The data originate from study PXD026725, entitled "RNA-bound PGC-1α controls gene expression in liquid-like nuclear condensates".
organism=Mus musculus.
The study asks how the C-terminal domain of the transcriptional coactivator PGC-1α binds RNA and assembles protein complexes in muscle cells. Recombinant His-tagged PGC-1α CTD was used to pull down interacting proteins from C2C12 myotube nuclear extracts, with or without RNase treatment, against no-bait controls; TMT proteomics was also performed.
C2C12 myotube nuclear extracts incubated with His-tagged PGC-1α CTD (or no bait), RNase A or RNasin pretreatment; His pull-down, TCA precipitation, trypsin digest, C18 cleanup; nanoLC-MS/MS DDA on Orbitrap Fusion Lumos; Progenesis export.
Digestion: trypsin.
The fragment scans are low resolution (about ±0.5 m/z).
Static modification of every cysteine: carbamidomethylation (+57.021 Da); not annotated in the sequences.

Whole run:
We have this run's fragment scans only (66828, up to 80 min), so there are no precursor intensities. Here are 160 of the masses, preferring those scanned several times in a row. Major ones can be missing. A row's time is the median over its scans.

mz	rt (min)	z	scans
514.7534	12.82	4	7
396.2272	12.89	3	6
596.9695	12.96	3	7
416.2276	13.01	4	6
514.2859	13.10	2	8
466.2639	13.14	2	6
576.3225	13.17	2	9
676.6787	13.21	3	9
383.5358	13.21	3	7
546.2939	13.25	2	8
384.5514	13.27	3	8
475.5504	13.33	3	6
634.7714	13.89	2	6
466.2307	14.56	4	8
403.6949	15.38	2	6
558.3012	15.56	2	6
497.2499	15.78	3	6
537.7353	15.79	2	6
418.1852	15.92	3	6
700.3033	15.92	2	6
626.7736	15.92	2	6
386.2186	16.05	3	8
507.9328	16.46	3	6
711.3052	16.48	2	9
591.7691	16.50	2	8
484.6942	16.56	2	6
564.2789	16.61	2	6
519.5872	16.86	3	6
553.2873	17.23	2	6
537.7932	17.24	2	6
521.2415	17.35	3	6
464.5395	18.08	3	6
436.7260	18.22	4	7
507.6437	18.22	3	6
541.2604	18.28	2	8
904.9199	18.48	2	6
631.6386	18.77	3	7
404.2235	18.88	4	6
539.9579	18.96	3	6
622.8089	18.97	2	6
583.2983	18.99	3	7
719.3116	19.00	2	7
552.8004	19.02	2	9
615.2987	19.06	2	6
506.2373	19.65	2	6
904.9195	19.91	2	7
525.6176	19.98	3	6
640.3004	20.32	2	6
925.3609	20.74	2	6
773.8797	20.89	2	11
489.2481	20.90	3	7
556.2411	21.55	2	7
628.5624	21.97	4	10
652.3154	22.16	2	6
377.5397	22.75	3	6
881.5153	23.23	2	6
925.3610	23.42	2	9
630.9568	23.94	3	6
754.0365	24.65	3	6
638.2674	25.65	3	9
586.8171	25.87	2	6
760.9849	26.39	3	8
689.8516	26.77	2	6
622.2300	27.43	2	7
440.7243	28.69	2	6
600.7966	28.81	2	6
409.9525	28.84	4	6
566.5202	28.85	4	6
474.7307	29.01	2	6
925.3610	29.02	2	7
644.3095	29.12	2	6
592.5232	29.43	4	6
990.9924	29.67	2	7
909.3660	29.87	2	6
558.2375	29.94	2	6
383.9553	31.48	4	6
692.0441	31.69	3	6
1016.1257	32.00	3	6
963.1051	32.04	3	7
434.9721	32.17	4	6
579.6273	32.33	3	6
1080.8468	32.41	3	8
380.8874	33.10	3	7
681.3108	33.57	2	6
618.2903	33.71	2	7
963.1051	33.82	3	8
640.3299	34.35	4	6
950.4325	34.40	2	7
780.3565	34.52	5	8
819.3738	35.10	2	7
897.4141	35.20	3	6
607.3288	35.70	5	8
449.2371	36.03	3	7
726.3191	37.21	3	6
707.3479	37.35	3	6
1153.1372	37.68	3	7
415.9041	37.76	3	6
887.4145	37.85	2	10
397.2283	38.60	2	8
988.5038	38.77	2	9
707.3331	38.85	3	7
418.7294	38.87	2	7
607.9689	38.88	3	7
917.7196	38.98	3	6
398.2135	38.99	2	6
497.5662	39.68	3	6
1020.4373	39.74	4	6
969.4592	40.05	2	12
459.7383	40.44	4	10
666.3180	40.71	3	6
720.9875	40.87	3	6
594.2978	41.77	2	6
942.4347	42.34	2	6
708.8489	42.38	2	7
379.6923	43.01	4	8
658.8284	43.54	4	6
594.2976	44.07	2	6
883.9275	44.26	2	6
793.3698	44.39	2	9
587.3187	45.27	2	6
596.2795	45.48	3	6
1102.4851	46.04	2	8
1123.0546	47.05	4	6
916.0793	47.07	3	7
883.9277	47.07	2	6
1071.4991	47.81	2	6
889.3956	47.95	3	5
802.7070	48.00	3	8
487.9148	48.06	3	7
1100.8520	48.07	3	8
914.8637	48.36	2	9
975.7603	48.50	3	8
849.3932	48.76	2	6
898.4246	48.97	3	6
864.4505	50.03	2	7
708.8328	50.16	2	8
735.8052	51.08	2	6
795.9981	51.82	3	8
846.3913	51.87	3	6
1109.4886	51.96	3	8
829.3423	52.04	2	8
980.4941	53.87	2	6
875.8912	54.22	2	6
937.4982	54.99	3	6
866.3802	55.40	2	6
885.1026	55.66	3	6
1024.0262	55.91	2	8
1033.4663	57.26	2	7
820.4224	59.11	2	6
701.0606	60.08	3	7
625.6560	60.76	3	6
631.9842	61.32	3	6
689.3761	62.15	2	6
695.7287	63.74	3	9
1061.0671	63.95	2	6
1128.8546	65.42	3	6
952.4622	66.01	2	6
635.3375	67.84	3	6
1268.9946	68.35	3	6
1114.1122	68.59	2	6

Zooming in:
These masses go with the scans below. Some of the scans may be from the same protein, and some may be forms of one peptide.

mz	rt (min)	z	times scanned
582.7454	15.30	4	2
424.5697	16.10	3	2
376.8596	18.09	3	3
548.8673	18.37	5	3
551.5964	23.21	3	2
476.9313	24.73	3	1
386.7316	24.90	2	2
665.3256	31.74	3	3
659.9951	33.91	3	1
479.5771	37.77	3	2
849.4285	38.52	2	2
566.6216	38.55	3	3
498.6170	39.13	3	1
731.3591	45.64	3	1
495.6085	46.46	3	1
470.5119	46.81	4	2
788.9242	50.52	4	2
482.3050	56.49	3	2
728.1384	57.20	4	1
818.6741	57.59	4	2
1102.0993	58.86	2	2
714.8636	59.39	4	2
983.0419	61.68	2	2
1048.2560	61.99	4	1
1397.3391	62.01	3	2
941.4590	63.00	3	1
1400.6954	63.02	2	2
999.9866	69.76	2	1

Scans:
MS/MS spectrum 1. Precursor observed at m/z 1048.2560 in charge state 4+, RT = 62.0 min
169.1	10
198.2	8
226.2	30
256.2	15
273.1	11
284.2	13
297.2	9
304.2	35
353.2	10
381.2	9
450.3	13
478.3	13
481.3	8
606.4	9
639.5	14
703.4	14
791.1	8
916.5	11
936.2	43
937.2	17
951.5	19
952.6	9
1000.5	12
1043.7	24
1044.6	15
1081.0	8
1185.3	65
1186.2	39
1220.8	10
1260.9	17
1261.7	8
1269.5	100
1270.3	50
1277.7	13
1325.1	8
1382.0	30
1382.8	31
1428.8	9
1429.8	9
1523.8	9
Leading candidate: GVSSPVAGPAQPPPWPQPAPWSQPAFYDSSEQIASRDER
How sure: 0.60
Could also be: anything else (0.40)
Peaks accounted for: 226.2 [b3-H2O]; 304.2 [y2]; 639.5 [y11 2+]; 936.2 [y16 2+]; 951.5 [b11]; 952.6 [b11 iso1]; 1081.0 [y28 3+]; 1185.3 [y20 2+]; 1220.8 [y21 2+]; 1269.5 [y22 2+]; 1277.7 [y11]; 1382.0 [y24 2+]; 1428.8 [b15]; 1429.8 [b15 iso1]

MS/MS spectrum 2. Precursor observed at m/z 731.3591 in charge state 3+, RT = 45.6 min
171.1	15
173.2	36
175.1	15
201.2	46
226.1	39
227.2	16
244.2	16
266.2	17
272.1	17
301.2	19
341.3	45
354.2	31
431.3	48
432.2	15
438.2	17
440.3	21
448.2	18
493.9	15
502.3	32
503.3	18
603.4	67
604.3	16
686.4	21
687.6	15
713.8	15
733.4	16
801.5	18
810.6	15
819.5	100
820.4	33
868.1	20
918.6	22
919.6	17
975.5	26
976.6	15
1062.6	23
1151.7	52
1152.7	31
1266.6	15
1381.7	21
Leading candidate: SLASVPQQN(+0.98)GFSGVSETAGAQR
How sure: 0.95
Peaks accounted for: 173.2 [a2]; 175.1 [y1]; 201.2 [b2]; 244.2 [a3]; 272.1 [b3]; 341.3 [b4-H2O]; 431.3 [y4]; 432.2 [y4 iso1]; 440.3 [b5-H2O]; 502.3 [y5]; 603.4 [y6]; 604.3 [y6 iso1]; 801.5 [y8-H2O]; 810.6 [y16-H2O 2+]; 819.5 [y8]; 820.4 [y8 iso1]; 868.1 [y17 2+]; 918.6 [y9]; 919.6 [y9 iso1]; 975.5 [y10]; 976.6 [y10 iso1]; 1062.6 [y11]; 1266.6 [y13]; 1381.7 [y14]

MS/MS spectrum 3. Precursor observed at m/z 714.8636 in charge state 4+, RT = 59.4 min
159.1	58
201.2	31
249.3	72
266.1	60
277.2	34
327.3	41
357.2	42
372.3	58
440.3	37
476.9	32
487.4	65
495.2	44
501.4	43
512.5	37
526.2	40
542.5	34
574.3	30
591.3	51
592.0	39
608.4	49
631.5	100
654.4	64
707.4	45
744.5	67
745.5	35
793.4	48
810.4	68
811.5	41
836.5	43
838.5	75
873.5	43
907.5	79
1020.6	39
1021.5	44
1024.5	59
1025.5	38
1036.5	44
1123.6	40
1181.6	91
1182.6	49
Leading candidate: HQPYQLNASLFTFQPPDSKDGLPQK
How sure: 0.90
Peaks accounted for: 266.1 [b2]; 372.3 [y3]; 476.9 [b8 2+]; 526.2 [b4]; 542.5 [y5]; 654.4 [b5]; 838.5 [b14 2+]; 907.5 [y24 3+]; 1036.5 [b18 2+]; 1181.6 [y11]; 1182.6 [y11 iso1]

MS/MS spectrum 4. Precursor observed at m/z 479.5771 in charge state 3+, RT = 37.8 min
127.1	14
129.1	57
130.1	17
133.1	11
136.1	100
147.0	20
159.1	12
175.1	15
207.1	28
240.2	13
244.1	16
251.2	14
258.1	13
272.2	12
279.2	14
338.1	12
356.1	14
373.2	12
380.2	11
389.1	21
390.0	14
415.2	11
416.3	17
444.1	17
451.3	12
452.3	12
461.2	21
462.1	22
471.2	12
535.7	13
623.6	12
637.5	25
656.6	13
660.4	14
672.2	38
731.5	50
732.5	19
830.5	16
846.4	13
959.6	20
Leading candidate: no peptide assigned

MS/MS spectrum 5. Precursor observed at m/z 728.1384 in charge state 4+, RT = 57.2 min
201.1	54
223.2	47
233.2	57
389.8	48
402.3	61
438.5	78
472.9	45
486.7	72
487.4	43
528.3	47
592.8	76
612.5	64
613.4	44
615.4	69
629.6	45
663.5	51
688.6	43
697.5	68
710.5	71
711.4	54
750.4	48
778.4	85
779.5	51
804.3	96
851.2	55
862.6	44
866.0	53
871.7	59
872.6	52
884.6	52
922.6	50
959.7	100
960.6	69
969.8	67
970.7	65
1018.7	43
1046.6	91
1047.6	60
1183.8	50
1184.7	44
Leading candidate: YSSNVRAPPPVAYNPIHSPSYPLAAIK
How sure: 0.90
Peaks accounted for: 223.2 [a2]; 389.8 [b7 2+]; 402.3 [y4]; 438.5 [b8 2+]; 612.5 [y6]; 697.5 [y13 2+]; 778.4 [b7]; 779.5 [b7 iso1]; 862.6 [y8]; 871.7 [y16 2+]; 959.7 [y9]; 960.6 [y9 iso1]; 969.8 [y18 2+]; 1046.6 [y10]; 1047.6 [y10 iso1]; 1183.8 [y11]; 1184.7 [y11 iso1]

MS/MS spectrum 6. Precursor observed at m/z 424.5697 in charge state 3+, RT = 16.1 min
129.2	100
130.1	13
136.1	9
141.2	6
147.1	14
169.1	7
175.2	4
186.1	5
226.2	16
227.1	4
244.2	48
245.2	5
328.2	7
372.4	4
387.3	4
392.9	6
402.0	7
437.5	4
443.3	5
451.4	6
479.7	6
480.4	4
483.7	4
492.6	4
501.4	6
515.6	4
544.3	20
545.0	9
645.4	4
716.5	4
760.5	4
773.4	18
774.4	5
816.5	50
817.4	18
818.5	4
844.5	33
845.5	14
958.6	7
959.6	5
Leading candidate: QQLEGAEKQIK
How sure: 0.90
Peaks accounted for: 129.2 [y1-H2O]; 147.1 [y1]; 387.3 [y7 2+]; 645.4 [y5]; 716.5 [y6]; 773.4 [y7]; 774.4 [y7 iso1]

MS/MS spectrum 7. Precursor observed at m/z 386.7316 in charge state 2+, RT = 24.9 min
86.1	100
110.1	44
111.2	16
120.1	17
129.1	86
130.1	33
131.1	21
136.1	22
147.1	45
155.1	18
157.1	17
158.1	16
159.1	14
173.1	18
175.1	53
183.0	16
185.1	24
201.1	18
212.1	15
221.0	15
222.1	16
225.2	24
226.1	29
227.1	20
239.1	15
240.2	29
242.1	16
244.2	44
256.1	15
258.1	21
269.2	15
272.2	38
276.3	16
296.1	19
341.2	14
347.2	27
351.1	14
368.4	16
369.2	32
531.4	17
Leading candidate: LQAIAEK
How sure: 0.70
Could also be: anything else (0.30)
Peaks accounted for: 129.1 [y1-H2O]; 147.1 [y1]; 225.2 [b2-NH3]; 242.1 [b2]; 258.1 [y2-H2O]; 276.3 [y2]; 296.1 [b3-NH3]; 347.2 [y3]; 531.4 [y5]

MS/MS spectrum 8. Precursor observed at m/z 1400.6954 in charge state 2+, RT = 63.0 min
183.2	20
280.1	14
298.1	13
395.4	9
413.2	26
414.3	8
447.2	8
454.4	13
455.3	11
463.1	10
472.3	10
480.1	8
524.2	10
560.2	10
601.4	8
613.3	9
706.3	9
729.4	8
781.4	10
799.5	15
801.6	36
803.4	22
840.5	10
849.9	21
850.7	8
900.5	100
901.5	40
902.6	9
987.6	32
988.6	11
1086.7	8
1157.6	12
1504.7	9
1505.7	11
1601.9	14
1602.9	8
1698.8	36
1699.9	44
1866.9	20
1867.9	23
Leading candidate: SVTSPISDFPAPPPYSAVSPPPEAFSR
How sure: 0.90
Peaks accounted for: 454.4 [b5-H2O]; 472.3 [b5]; 480.1 [y4]; 706.3 [y6]; 801.6 [y15 2+]; 803.4 [y7]; 849.9 [y16 2+]; 900.5 [y8]; 901.5 [y8 iso1]; 987.6 [y9]; 988.6 [y9 iso1]; 1086.7 [y10]; 1157.6 [y11]; 1504.7 [y14]; 1505.7 [y14 iso1]; 1601.9 [y15]; 1602.9 [y15 iso1]; 1698.8 [y16]; 1699.9 [y16 iso1]; 1866.9 [y18]; 1867.9 [y18 iso1]

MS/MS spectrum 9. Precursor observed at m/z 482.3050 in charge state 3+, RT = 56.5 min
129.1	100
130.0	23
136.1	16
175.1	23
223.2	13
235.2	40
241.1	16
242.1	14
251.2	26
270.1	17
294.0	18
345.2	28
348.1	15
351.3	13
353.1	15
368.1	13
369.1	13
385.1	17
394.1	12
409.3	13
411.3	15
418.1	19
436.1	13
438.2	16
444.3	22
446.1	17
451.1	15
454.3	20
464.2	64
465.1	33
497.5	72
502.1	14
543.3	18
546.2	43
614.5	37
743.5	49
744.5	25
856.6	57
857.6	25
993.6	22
Leading candidate: IKLPHLEAVVIGR
How sure: 0.99
Peaks accounted for: 175.1 [y1]; 235.2 [b6 3+]; 345.2 [y3]; 444.3 [y4]; 497.5 [y9 2+]; 543.3 [y5]; 546.2 [y10 2+]; 614.5 [y6]; 743.5 [y7]; 744.5 [y7 iso1]; 856.6 [y8]; 857.6 [y8 iso1]; 993.6 [y9]

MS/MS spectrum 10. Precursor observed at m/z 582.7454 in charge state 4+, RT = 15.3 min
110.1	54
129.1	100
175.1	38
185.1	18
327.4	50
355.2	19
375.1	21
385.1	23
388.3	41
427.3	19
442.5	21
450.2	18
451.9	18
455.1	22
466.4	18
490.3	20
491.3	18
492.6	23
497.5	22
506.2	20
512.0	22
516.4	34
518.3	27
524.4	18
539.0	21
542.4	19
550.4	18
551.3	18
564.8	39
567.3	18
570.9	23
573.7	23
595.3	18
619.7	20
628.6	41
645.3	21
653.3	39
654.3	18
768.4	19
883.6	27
Leading candidate: DDSHSAEDSEDEKDDHKNVR
How sure: 0.99
Peaks accounted for: 110.1 [imm. H]; 175.1 [y1]; 327.4 [y5 2+]; 388.3 [y3]; 442.5 [y7 2+]; 455.1 [b4]; 516.4 [y4]; 570.9 [y9 2+]; 628.6 [y10 2+]; 653.3 [y5]; 654.3 [y5 iso1]; 768.4 [y6]; 883.6 [y7]

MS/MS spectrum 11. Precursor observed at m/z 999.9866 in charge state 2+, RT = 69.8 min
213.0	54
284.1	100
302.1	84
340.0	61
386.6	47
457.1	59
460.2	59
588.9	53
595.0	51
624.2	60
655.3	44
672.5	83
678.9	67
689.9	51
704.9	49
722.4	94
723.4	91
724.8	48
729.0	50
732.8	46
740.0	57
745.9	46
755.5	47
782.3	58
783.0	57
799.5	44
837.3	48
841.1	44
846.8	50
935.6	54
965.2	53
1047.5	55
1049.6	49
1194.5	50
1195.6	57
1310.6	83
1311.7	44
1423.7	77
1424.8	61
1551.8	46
Leading candidate: (+42.01)-TSAFKLDFLPDMMVEGR
How sure: 0.98
Peaks accounted for: 213.0 [b2-H2O]; 284.1 [b3-H2O]; 302.1 [b3]; 460.2 [y4]; 655.3 [y11 2+]; 722.4 [y6]; 837.3 [y7]; 1047.5 [y9]; 1194.5 [y10]

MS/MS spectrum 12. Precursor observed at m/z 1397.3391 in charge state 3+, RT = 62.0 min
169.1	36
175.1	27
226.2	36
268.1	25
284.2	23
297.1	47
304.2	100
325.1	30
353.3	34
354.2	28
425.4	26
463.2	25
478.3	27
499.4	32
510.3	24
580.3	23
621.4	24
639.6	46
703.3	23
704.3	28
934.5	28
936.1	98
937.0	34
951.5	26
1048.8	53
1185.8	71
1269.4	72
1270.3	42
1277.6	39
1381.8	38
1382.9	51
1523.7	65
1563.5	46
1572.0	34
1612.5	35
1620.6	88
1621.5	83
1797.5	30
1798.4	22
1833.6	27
Leading candidate: GVSSPVAGPAQPPPWPQPAPWSQPAFYDSSEQIASRDER
How sure: 0.60
Could also be: anything else (0.40)
Peaks accounted for: 175.1 [y1]; 226.2 [b3-H2O]; 304.2 [y2]; 510.3 [b6-NH3]; 580.3 [b7-H2O]; 639.6 [y11 2+]; 934.5 [b11-NH3]; 936.1 [y16 2+]; 951.5 [b11]; 1269.4 [y22 2+]; 1277.6 [y11]; 1381.8 [y24 2+]; 1572.0 [y27 2+]; 1620.6 [y28 2+]

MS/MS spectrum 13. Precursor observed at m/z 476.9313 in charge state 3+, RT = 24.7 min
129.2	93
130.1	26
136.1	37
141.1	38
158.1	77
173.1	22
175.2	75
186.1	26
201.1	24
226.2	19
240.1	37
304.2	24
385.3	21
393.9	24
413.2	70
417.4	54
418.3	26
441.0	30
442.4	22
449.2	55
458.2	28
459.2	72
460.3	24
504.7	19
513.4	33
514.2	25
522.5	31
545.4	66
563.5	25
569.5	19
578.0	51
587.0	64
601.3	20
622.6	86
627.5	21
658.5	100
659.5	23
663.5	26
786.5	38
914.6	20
Leading candidate: NAAEEQKLKLER
How sure: 0.99
Peaks accounted for: 158.1 [a2]; 175.2 [y1]; 186.1 [b2]; 240.1 [b3-NH3]; 304.2 [y2]; 393.9 [y6 2+]; 417.4 [y3]; 458.2 [y7 2+]; 522.5 [y8 2+]; 545.4 [y4]; 563.5 [b10 2+]; 587.0 [y9 2+]; 622.6 [y10 2+]; 658.5 [y5]; 659.5 [y5 iso1]; 786.5 [y6]; 914.6 [y7]

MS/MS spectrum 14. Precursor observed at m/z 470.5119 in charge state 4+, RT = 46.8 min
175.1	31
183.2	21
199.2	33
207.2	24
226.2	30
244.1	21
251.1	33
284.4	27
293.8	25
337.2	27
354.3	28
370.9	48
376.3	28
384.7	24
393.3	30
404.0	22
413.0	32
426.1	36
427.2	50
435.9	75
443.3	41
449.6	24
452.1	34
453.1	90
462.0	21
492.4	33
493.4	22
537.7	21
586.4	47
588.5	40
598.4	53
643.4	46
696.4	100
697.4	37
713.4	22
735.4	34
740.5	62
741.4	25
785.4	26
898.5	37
Leading candidate: YGM(+15.99)RFNIIQPGPIKTK
How sure: 0.90
Peaks accounted for: 293.8 [y5 2+]; 370.9 [y7 2+]; 376.3 [y3]; 393.3 [b6 2+]; 404.0 [y11 3+]; 586.4 [y5]; 643.4 [y6]; 740.5 [y7]; 741.4 [y7 iso1]; 785.4 [b6]; 898.5 [b7]

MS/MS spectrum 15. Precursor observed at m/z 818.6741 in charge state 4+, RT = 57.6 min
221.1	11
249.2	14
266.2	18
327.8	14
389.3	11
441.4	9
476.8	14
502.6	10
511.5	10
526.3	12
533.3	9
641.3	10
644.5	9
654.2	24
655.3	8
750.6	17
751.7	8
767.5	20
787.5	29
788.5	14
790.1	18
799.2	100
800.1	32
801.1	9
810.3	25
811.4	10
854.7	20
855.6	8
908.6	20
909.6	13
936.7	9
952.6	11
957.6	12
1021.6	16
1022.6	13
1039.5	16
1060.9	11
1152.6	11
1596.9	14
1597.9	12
Against scan 3, the neutral mass is about 415.24 Da heavier. Recurring here: that scan's b2, b4, b5 and b8 2+. Shifted by that mass: scan 3's y3 to 787.5 (y7 here), y5 to 957.6 (y9 here), y11 to 1596.9 (y15 here).
Leading candidate: HQPYQLNASLFTFQPPDSKDGLPQKSTVK
How sure: 0.99
Peaks accounted for: 249.2 [b2-NH3]; 266.2 [b2]; 327.8 [b5 2+]; 441.4 [b7 2+]; 476.8 [b8 2+]; 526.3 [b4]; 533.3 [y15 3+]; 644.5 [y12 2+]; 654.2 [b5]; 655.3 [b5 iso1]; 750.6 [y14 2+]; 767.5 [b6]; 787.5 [y7]; 788.5 [y7 iso1]; 790.1 [y15-H2O 2+]; 799.2 [y15 2+]; 936.7 [y17 2+]; 952.6 [b8]; 957.6 [y9]; 1039.5 [b9]; 1060.9 [y19 2+]; 1152.6 [b10]; 1596.9 [y15]; 1597.9 [y15 iso1]

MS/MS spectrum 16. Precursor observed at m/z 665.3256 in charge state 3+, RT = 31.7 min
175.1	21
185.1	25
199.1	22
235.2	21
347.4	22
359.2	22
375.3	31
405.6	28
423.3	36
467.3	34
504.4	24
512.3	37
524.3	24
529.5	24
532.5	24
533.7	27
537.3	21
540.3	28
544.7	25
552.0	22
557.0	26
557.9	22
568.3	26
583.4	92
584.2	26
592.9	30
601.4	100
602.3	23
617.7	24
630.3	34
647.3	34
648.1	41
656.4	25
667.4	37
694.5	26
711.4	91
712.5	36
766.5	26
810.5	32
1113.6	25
Leading candidate: M(+15.99)EKYVVDSDTVQAHTVR
How sure: 0.99
Peaks accounted for: 175.1 [y1]; 375.3 [y3]; 512.3 [y4]; 568.3 [b4]; 583.4 [y5]; 584.2 [y5 iso1]; 592.9 [b10 2+]; 667.4 [b5]; 711.4 [y6]; 712.5 [y6 iso1]; 766.5 [b6]; 810.5 [y7 or b14 2+]; 1113.6 [y10]

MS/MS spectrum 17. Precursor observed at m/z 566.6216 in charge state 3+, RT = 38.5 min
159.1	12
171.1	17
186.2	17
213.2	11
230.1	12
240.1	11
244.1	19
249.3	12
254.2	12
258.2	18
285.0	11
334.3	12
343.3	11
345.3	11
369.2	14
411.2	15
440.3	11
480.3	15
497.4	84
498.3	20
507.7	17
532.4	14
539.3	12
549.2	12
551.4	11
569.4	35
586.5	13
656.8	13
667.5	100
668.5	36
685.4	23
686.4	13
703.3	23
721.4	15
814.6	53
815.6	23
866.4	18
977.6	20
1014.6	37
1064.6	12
Leading candidate: QESTSTSYFVAPRPK
How sure: 0.99
Peaks accounted for: 230.1 [a2]; 240.1 [b2-H2O]; 244.1 [y2]; 249.3 [y4 2+]; 258.2 [b2]; 285.0 [y5 2+]; 334.3 [y6 2+]; 345.3 [b3]; 497.4 [y4]; 498.3 [y4 iso1]; 551.4 [y5-NH3]; 667.5 [y6]; 668.5 [y6 iso1]; 703.3 [b7-H2O]; 814.6 [y7]; 815.6 [y7 iso1]; 866.4 [b8-H2O]; 977.6 [y8]; 1064.6 [y9]

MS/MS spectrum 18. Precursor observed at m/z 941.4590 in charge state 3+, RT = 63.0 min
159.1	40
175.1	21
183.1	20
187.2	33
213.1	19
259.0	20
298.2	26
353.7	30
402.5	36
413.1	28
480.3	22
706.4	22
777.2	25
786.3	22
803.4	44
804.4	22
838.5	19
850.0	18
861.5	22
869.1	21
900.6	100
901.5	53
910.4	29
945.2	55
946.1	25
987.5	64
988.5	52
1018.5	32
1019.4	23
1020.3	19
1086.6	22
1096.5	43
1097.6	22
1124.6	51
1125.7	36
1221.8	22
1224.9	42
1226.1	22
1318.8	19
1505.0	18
Leading candidate: no peptide assigned

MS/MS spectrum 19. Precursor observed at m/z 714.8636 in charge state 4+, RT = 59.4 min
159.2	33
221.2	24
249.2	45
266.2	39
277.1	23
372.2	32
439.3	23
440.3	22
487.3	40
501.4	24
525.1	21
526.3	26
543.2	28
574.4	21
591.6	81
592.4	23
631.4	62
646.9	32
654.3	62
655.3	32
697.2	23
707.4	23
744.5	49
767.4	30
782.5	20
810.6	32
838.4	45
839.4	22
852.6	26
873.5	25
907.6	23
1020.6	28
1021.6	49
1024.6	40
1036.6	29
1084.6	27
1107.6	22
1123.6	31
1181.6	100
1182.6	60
The same precursor as scan 3 and at about the same time. The peaks in common include scan 3's b2, b4, b5, b14 2+, y3 and y11.
Leading candidate: HQPYQLNASLFTFQPPDSKDGLPQK
How sure: 0.90
Peaks accounted for: 249.2 [b2-NH3]; 266.2 [b2]; 372.2 [y3]; 526.3 [b4]; 591.6 [y11 2+]; 654.3 [b5]; 767.4 [b6]; 838.4 [b14 2+]; 1036.6 [b18 2+ or y19-H2O 2+]; 1084.6 [y10]; 1181.6 [y11]; 1182.6 [y11 iso1]

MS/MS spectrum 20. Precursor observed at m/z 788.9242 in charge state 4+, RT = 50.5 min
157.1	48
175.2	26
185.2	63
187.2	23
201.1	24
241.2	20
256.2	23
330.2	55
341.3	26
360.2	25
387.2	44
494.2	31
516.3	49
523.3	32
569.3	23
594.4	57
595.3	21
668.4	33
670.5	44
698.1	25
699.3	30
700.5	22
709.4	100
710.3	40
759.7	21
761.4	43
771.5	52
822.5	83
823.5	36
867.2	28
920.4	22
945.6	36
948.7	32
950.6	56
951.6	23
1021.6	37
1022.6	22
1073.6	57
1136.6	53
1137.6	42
Leading candidate: LAAAALKPSATFDPGSGQQPTPTKFPQAQVK
How sure: 0.90
Peaks accounted for: 157.1 [a2]; 185.2 [b2]; 256.2 [b3]; 670.5 [y6]; 945.6 [y8]; 948.7 [y18 2+]

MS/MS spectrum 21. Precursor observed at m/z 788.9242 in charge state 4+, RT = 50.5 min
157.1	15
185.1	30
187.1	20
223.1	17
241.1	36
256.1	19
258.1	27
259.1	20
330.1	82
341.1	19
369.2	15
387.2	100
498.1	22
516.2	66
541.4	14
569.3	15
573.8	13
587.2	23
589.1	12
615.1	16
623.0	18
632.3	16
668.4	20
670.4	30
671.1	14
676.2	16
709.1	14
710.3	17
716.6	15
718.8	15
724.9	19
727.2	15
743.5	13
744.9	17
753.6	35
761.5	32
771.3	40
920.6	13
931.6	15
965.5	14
Same precursor as scan 20 and at about the same time. Shared peaks include scan 20's b2, b3 and y6.
Leading candidate: LAAAALKPSATFDPGSGQQPTPTKFPQAQVK
How sure: 0.90
Peaks accounted for: 157.1 [a2]; 185.1 [b2]; 223.1 [y4 2+]; 256.1 [b3]; 623.0 [y11 2+]; 670.4 [y6]

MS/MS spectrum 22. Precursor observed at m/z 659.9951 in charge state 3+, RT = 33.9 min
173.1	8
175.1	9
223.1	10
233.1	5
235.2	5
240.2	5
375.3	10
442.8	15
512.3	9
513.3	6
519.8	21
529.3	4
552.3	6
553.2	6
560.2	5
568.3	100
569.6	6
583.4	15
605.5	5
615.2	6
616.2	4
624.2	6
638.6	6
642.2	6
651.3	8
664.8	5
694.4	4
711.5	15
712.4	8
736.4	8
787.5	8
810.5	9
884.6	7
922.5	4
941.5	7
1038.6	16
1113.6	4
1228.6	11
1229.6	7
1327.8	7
Relative to scan 16, this peptide measures about 15.99 Da lighter. Recurring here: that scan's y1, y3, y4, y5, y6 and y10. Moved by the same mass: that scan's b4 to 552.3, b5 to 651.3.
Leading candidate: MEKYVVDSDTVQAHTVR
How sure: 0.99
Peaks accounted for: 175.1 [y1]; 233.1 [a2]; 375.3 [y3]; 512.3 [y4]; 552.3 [b4]; 583.4 [y5]; 615.2 [y11 2+]; 651.3 [b5]; 664.8 [y12 2+]; 694.4 [y6-NH3]; 711.5 [y6]; 712.4 [y6 iso1]; 810.5 [y7]; 1113.6 [y10]; 1228.6 [y11]; 1229.6 [y11 iso1]; 1327.8 [y12]

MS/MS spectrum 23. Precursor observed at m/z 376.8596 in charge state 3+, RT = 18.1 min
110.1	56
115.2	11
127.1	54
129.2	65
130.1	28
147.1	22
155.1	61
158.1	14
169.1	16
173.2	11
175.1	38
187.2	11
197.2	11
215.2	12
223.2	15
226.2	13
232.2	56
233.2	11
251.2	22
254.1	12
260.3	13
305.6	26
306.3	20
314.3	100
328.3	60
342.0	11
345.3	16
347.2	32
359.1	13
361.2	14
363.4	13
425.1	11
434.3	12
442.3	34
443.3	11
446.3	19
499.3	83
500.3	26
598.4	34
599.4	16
Leading candidate: QESSSHNVIK
How sure: 0.85
Could also be: PATVGGDPSTAR (0.05)
Peaks accounted for, taking the likeliest candidate: 110.1 [imm. H]; 129.2 [y1-H2O]; 147.1 [y1]; 260.3 [y2 or b5 2+]; 305.6 [y5 2+]; 345.3 [b3]

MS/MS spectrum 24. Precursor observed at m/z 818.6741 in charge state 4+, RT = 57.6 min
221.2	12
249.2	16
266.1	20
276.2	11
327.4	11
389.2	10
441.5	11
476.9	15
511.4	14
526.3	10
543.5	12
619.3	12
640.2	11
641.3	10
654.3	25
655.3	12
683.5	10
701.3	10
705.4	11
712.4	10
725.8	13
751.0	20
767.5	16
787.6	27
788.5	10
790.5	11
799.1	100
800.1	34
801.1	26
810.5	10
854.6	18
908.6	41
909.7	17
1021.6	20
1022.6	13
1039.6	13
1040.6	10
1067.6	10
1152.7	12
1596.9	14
Same precursor as scan 15 and at about the same time. Recurring here: scan 15's b6, b7 2+, b8 2+, b9, b10, y7, y15 and y15 2+.
Leading candidate: HQPYQLNASLFTFQPPDSKDGLPQKSTVK
How sure: 0.90
Peaks accounted for: 249.2 [b2-NH3]; 266.1 [b2]; 441.5 [b7 2+]; 476.9 [b8 2+]; 526.3 [b4]; 654.3 [b5]; 655.3 [b5 iso1]; 767.5 [b6]; 787.6 [y7]; 788.5 [y7 iso1]; 799.1 [y15 2+]; 1021.6 [b9-H2O]; 1022.6 [b9-H2O iso1]; 1039.6 [b9]; 1040.6 [b9 iso1]; 1152.7 [b10]; 1596.9 [y15]

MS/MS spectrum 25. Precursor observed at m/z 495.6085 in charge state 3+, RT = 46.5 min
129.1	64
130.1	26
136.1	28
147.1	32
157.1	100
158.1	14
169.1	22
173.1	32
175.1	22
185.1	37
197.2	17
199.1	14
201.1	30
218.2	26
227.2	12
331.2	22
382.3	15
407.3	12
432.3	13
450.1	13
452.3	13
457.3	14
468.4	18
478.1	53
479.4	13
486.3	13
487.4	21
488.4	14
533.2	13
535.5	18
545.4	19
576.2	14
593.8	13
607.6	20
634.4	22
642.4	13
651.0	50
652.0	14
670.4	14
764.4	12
Leading candidate: ALSGSSGYKFGVLAK
How sure: 0.99
Peaks accounted for: 129.1 [y1-H2O]; 136.1 [imm. Y]; 147.1 [y1]; 157.1 [a2]; 185.1 [b2]; 218.2 [y2]; 331.2 [y3]; 487.4 [y5]; 535.5 [y10 2+]; 607.6 [y12 2+]; 634.4 [y6]; 651.0 [y13 2+]

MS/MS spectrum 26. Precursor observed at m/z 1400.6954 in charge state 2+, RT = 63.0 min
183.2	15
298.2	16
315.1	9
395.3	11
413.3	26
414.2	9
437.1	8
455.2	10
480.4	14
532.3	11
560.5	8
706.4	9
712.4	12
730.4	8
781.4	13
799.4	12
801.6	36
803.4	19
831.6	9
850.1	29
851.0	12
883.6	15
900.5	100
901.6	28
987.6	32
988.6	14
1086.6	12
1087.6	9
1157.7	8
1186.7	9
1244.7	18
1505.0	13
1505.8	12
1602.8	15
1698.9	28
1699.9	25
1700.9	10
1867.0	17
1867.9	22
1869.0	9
Same precursor as scan 8 and at about the same time. Shared peaks include scan 8's y9, y10, y11, y14, y15 2+, y16, y16 2+ and y18.
Leading candidate: SVTSPISDFPAPPPYSAVSPPPEAFSR
How sure: 0.90
Peaks accounted for: 480.4 [y4]; 706.4 [y6]; 801.6 [y15 2+]; 803.4 [y7]; 850.1 [y16 2+]; 883.6 [y8-NH3]; 900.5 [y8]; 901.6 [y8 iso1]; 987.6 [y9]; 988.6 [y9 iso1]; 1086.6 [y10]; 1087.6 [y10 iso1]; 1157.7 [y11]; 1244.7 [y12]; 1505.0 [y14]; 1698.9 [y16]; 1699.9 [y16 iso1]; 1867.0 [y18]; 1867.9 [y18 iso1]

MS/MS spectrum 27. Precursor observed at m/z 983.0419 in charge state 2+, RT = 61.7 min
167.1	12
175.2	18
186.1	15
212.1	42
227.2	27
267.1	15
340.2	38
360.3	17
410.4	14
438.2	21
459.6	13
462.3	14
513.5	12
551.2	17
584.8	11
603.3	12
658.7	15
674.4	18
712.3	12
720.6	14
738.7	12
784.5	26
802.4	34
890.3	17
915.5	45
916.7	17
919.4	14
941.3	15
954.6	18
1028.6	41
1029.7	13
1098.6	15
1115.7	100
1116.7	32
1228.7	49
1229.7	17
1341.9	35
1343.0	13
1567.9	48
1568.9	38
Leading candidate: VSPNPELLSLLQNAEGKR
How sure: 0.99
Peaks accounted for: 175.2 [y1]; 267.1 [b3-NH3]; 360.3 [y3]; 674.4 [y6]; 784.5 [y14 2+ or y7-H2O]; 802.4 [y7]; 890.3 [y16 2+]; 915.5 [y8]; 916.7 [y8 iso1]; 919.4 [b9-H2O]; 1028.6 [y9]; 1029.7 [y9 iso1]; 1098.6 [y10-NH3]; 1115.7 [y10]; 1116.7 [y10 iso1]; 1228.7 [y11]; 1229.7 [y11 iso1]; 1341.9 [y12]; 1343.0 [y12 iso1]; 1567.9 [y14]; 1568.9 [y14 iso1]

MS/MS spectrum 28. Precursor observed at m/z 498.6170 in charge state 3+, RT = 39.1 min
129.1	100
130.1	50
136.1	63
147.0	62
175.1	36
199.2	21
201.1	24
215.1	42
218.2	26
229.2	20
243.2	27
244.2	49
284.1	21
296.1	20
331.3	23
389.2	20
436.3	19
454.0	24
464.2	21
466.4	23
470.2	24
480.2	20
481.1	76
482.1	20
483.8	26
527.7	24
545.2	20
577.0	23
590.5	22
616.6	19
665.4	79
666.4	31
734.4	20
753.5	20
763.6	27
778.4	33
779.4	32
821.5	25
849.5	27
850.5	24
Leading candidate: IEVVDGKYAFKPK
How sure: 0.99
Peaks accounted for: 129.1 [y1-H2O]; 136.1 [imm. Y]; 147.0 [y1]; 215.1 [a2]; 243.2 [b2]; 244.2 [y2]; 470.2 [y8 2+]; 527.7 [y9 2+]; 577.0 [y10 2+]; 590.5 [y5]; 665.4 [b12-H2O 2+]; 753.5 [y6]

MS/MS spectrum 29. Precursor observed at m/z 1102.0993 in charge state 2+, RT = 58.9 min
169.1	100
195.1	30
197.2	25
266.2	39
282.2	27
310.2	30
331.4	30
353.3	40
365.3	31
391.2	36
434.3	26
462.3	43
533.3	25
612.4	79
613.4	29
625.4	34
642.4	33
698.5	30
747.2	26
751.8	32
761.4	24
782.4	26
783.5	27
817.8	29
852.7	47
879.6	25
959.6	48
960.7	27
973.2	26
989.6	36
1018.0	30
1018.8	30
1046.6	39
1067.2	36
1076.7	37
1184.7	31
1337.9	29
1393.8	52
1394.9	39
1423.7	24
Compared with scan 5, this peptide measures about 706.34 Da lighter. The peaks in common include that scan's y6, y9 and y10.
Leading candidate: APPPVAYNPIHSPSYPLAAIK
How sure: 0.90
Peaks accounted for: 169.1 [b2]; 266.2 [b3]; 331.4 [y3]; 434.3 [a5]; 462.3 [b5]; 533.3 [b6]; 612.4 [y6]; 613.4 [y6 iso1]; 782.4 [a8]; 879.6 [a9]; 959.6 [y9]; 960.7 [y9 iso1]; 1018.0 [y19 2+]; 1046.6 [y10]; 1393.8 [y13]; 1394.9 [y13 iso1]

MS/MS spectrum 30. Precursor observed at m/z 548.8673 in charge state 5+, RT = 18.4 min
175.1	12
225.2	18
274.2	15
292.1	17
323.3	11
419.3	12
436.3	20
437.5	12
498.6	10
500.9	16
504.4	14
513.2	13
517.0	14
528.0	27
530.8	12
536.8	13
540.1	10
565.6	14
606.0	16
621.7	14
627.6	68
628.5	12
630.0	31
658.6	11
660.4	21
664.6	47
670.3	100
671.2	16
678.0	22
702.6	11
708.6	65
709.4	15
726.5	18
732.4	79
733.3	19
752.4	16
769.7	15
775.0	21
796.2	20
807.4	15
Leading candidate: unknown

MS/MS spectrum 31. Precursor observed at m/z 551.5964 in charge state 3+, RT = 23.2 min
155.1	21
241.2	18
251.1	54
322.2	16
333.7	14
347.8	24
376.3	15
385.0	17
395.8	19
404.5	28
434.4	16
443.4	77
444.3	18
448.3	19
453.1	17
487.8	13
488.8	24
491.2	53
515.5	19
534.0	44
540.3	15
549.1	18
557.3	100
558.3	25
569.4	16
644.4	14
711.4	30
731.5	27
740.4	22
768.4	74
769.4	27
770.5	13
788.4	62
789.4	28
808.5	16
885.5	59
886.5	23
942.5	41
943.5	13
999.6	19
Leading candidate: NRDGNPGGPGSERGPSV
How sure: 0.99
Peaks accounted for: 385.0 [b8 2+]; 434.4 [y9-H2O 2+]; 443.4 [y9 2+ or b4]; 491.2 [y11-H2O 2+]; 549.1 [y12 2+]; 557.3 [b5]; 558.3 [b5 iso1]; 644.4 [y6]; 711.4 [b7]; 731.5 [y7]; 768.4 [b8 or b16 2+]; 788.4 [y8]; 789.4 [y8 iso1]; 885.5 [y9]; 886.5 [y9 iso1]; 942.5 [y10]; 943.5 [y10 iso1]; 999.6 [y11]

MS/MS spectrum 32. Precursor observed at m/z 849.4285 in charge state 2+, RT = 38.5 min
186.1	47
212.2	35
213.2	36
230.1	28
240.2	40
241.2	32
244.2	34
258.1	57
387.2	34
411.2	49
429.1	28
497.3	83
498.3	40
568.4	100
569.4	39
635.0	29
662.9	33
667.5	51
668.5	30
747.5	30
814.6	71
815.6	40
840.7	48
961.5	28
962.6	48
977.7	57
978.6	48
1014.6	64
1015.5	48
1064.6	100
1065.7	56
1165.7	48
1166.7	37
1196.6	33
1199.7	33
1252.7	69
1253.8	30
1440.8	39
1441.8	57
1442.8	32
Same neutral mass as scan 17, at another charge and at about the same time. The peaks in common include scan 17's b2, y2, y4, y6, y7, y8 and y9.
Leading candidate: QESTSTSYFVAPRPK
How sure: 0.99
Peaks accounted for: 230.1 [a2]; 240.2 [b2-H2O]; 244.2 [y2]; 258.1 [b2]; 429.1 [b4-NH3]; 497.3 [y4]; 568.4 [y5]; 569.4 [y5 iso1]; 667.5 [y6]; 814.6 [y7]; 815.6 [y7 iso1]; 840.7 [parent-H2O 2+]; 977.7 [y8]; 1064.6 [y9]; 1065.7 [y9 iso1]; 1165.7 [y10]; 1166.7 [y10 iso1]; 1252.7 [y11]; 1253.8 [y11 iso1]; 1440.8 [y13]

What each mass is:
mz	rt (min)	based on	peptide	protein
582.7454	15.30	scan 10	DDSHSAEDSEDEKDDHKNVR	Nucks1
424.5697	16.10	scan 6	QQLEGAEKQIK	Clip1
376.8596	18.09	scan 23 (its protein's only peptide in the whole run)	QESSSHNVIK	Xirp2 (rests on one peptide)
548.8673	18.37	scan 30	no label	-
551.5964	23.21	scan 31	NRDGNPGGPGSERGPSV	Tssc4
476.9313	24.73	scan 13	NAAEEQKLKLER	Prkrip1
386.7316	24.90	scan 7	LQAIAEK (uncertain)	-
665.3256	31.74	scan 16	M(+15.99)EKYVVDSDTVQAHTVR	Synpo2
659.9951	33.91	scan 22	MEKYVVDSDTVQAHTVR	Synpo2
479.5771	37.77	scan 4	no label	-
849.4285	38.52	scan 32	QESTSTSYFVAPRPK	Synpo2
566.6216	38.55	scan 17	QESTSTSYFVAPRPK	Synpo2
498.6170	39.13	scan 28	IEVVDGKYAFKPK	Gtf2e2
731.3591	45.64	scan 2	SLASVPQQN(+0.98)GFSGVSETAGAQR	Synpo2
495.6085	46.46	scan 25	ALSGSSGYKFGVLAK	Gtf2e2
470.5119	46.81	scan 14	YGM(+15.99)RFNIIQPGPIKTK	Decr1
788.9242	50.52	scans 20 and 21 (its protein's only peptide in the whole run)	LAAAALKPSATFDPGSGQQPTPTKFPQAQVK	Casz1 (rests on one peptide)
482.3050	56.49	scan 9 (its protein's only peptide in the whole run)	IKLPHLEAVVIGR	Aptx (rests on one peptide)
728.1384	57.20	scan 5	YSSNVRAPPPVAYNPIHSPSYPLAAIK	Synpo2
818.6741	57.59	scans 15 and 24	HQPYQLNASLFTFQPPDSKDGLPQKSTVK	Synpo2
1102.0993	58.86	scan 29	APPPVAYNPIHSPSYPLAAIK	Synpo2
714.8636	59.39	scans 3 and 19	HQPYQLNASLFTFQPPDSKDGLPQK	Synpo2
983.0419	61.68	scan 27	VSPNPELLSLLQNAEGKR	Synpo2
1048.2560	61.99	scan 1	GVSSPVAGPAQPPPWPQPAPWSQPAFYDSSEQIASRDER (uncertain)	Synpo2, if the peptide is right
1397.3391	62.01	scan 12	GVSSPVAGPAQPPPWPQPAPWSQPAFYDSSEQIASRDER (uncertain)	Synpo2, if the peptide is right
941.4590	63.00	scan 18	no label	-
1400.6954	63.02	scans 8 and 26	SVTSPISDFPAPPPYSAVSPPPEAFSR	Synpo2
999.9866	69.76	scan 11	(+42.01)-TSAFKLDFLPDMMVEGR	Celf2

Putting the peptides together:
- Scans 2, 3, 5, 8, 15, 16, 17, 19, 22, 24, 26, 27, 29 and 32: 9 peptides of Synaptopodin-2 (Synpo2, Q91YE8). These scans cover residues 552-573, 600-626, 696-713, 876-892, 906-932, 960-988 and 1053-1067 of its 1087 residues. Scans 1 and 12 may belong here too.
- Scans 25 and 28: 2 peptides of General transcription factor IIE subunit 2 (Gtf2e2, Q9D902). These scans cover residues 67-81 and 131-143 of its 292 residues.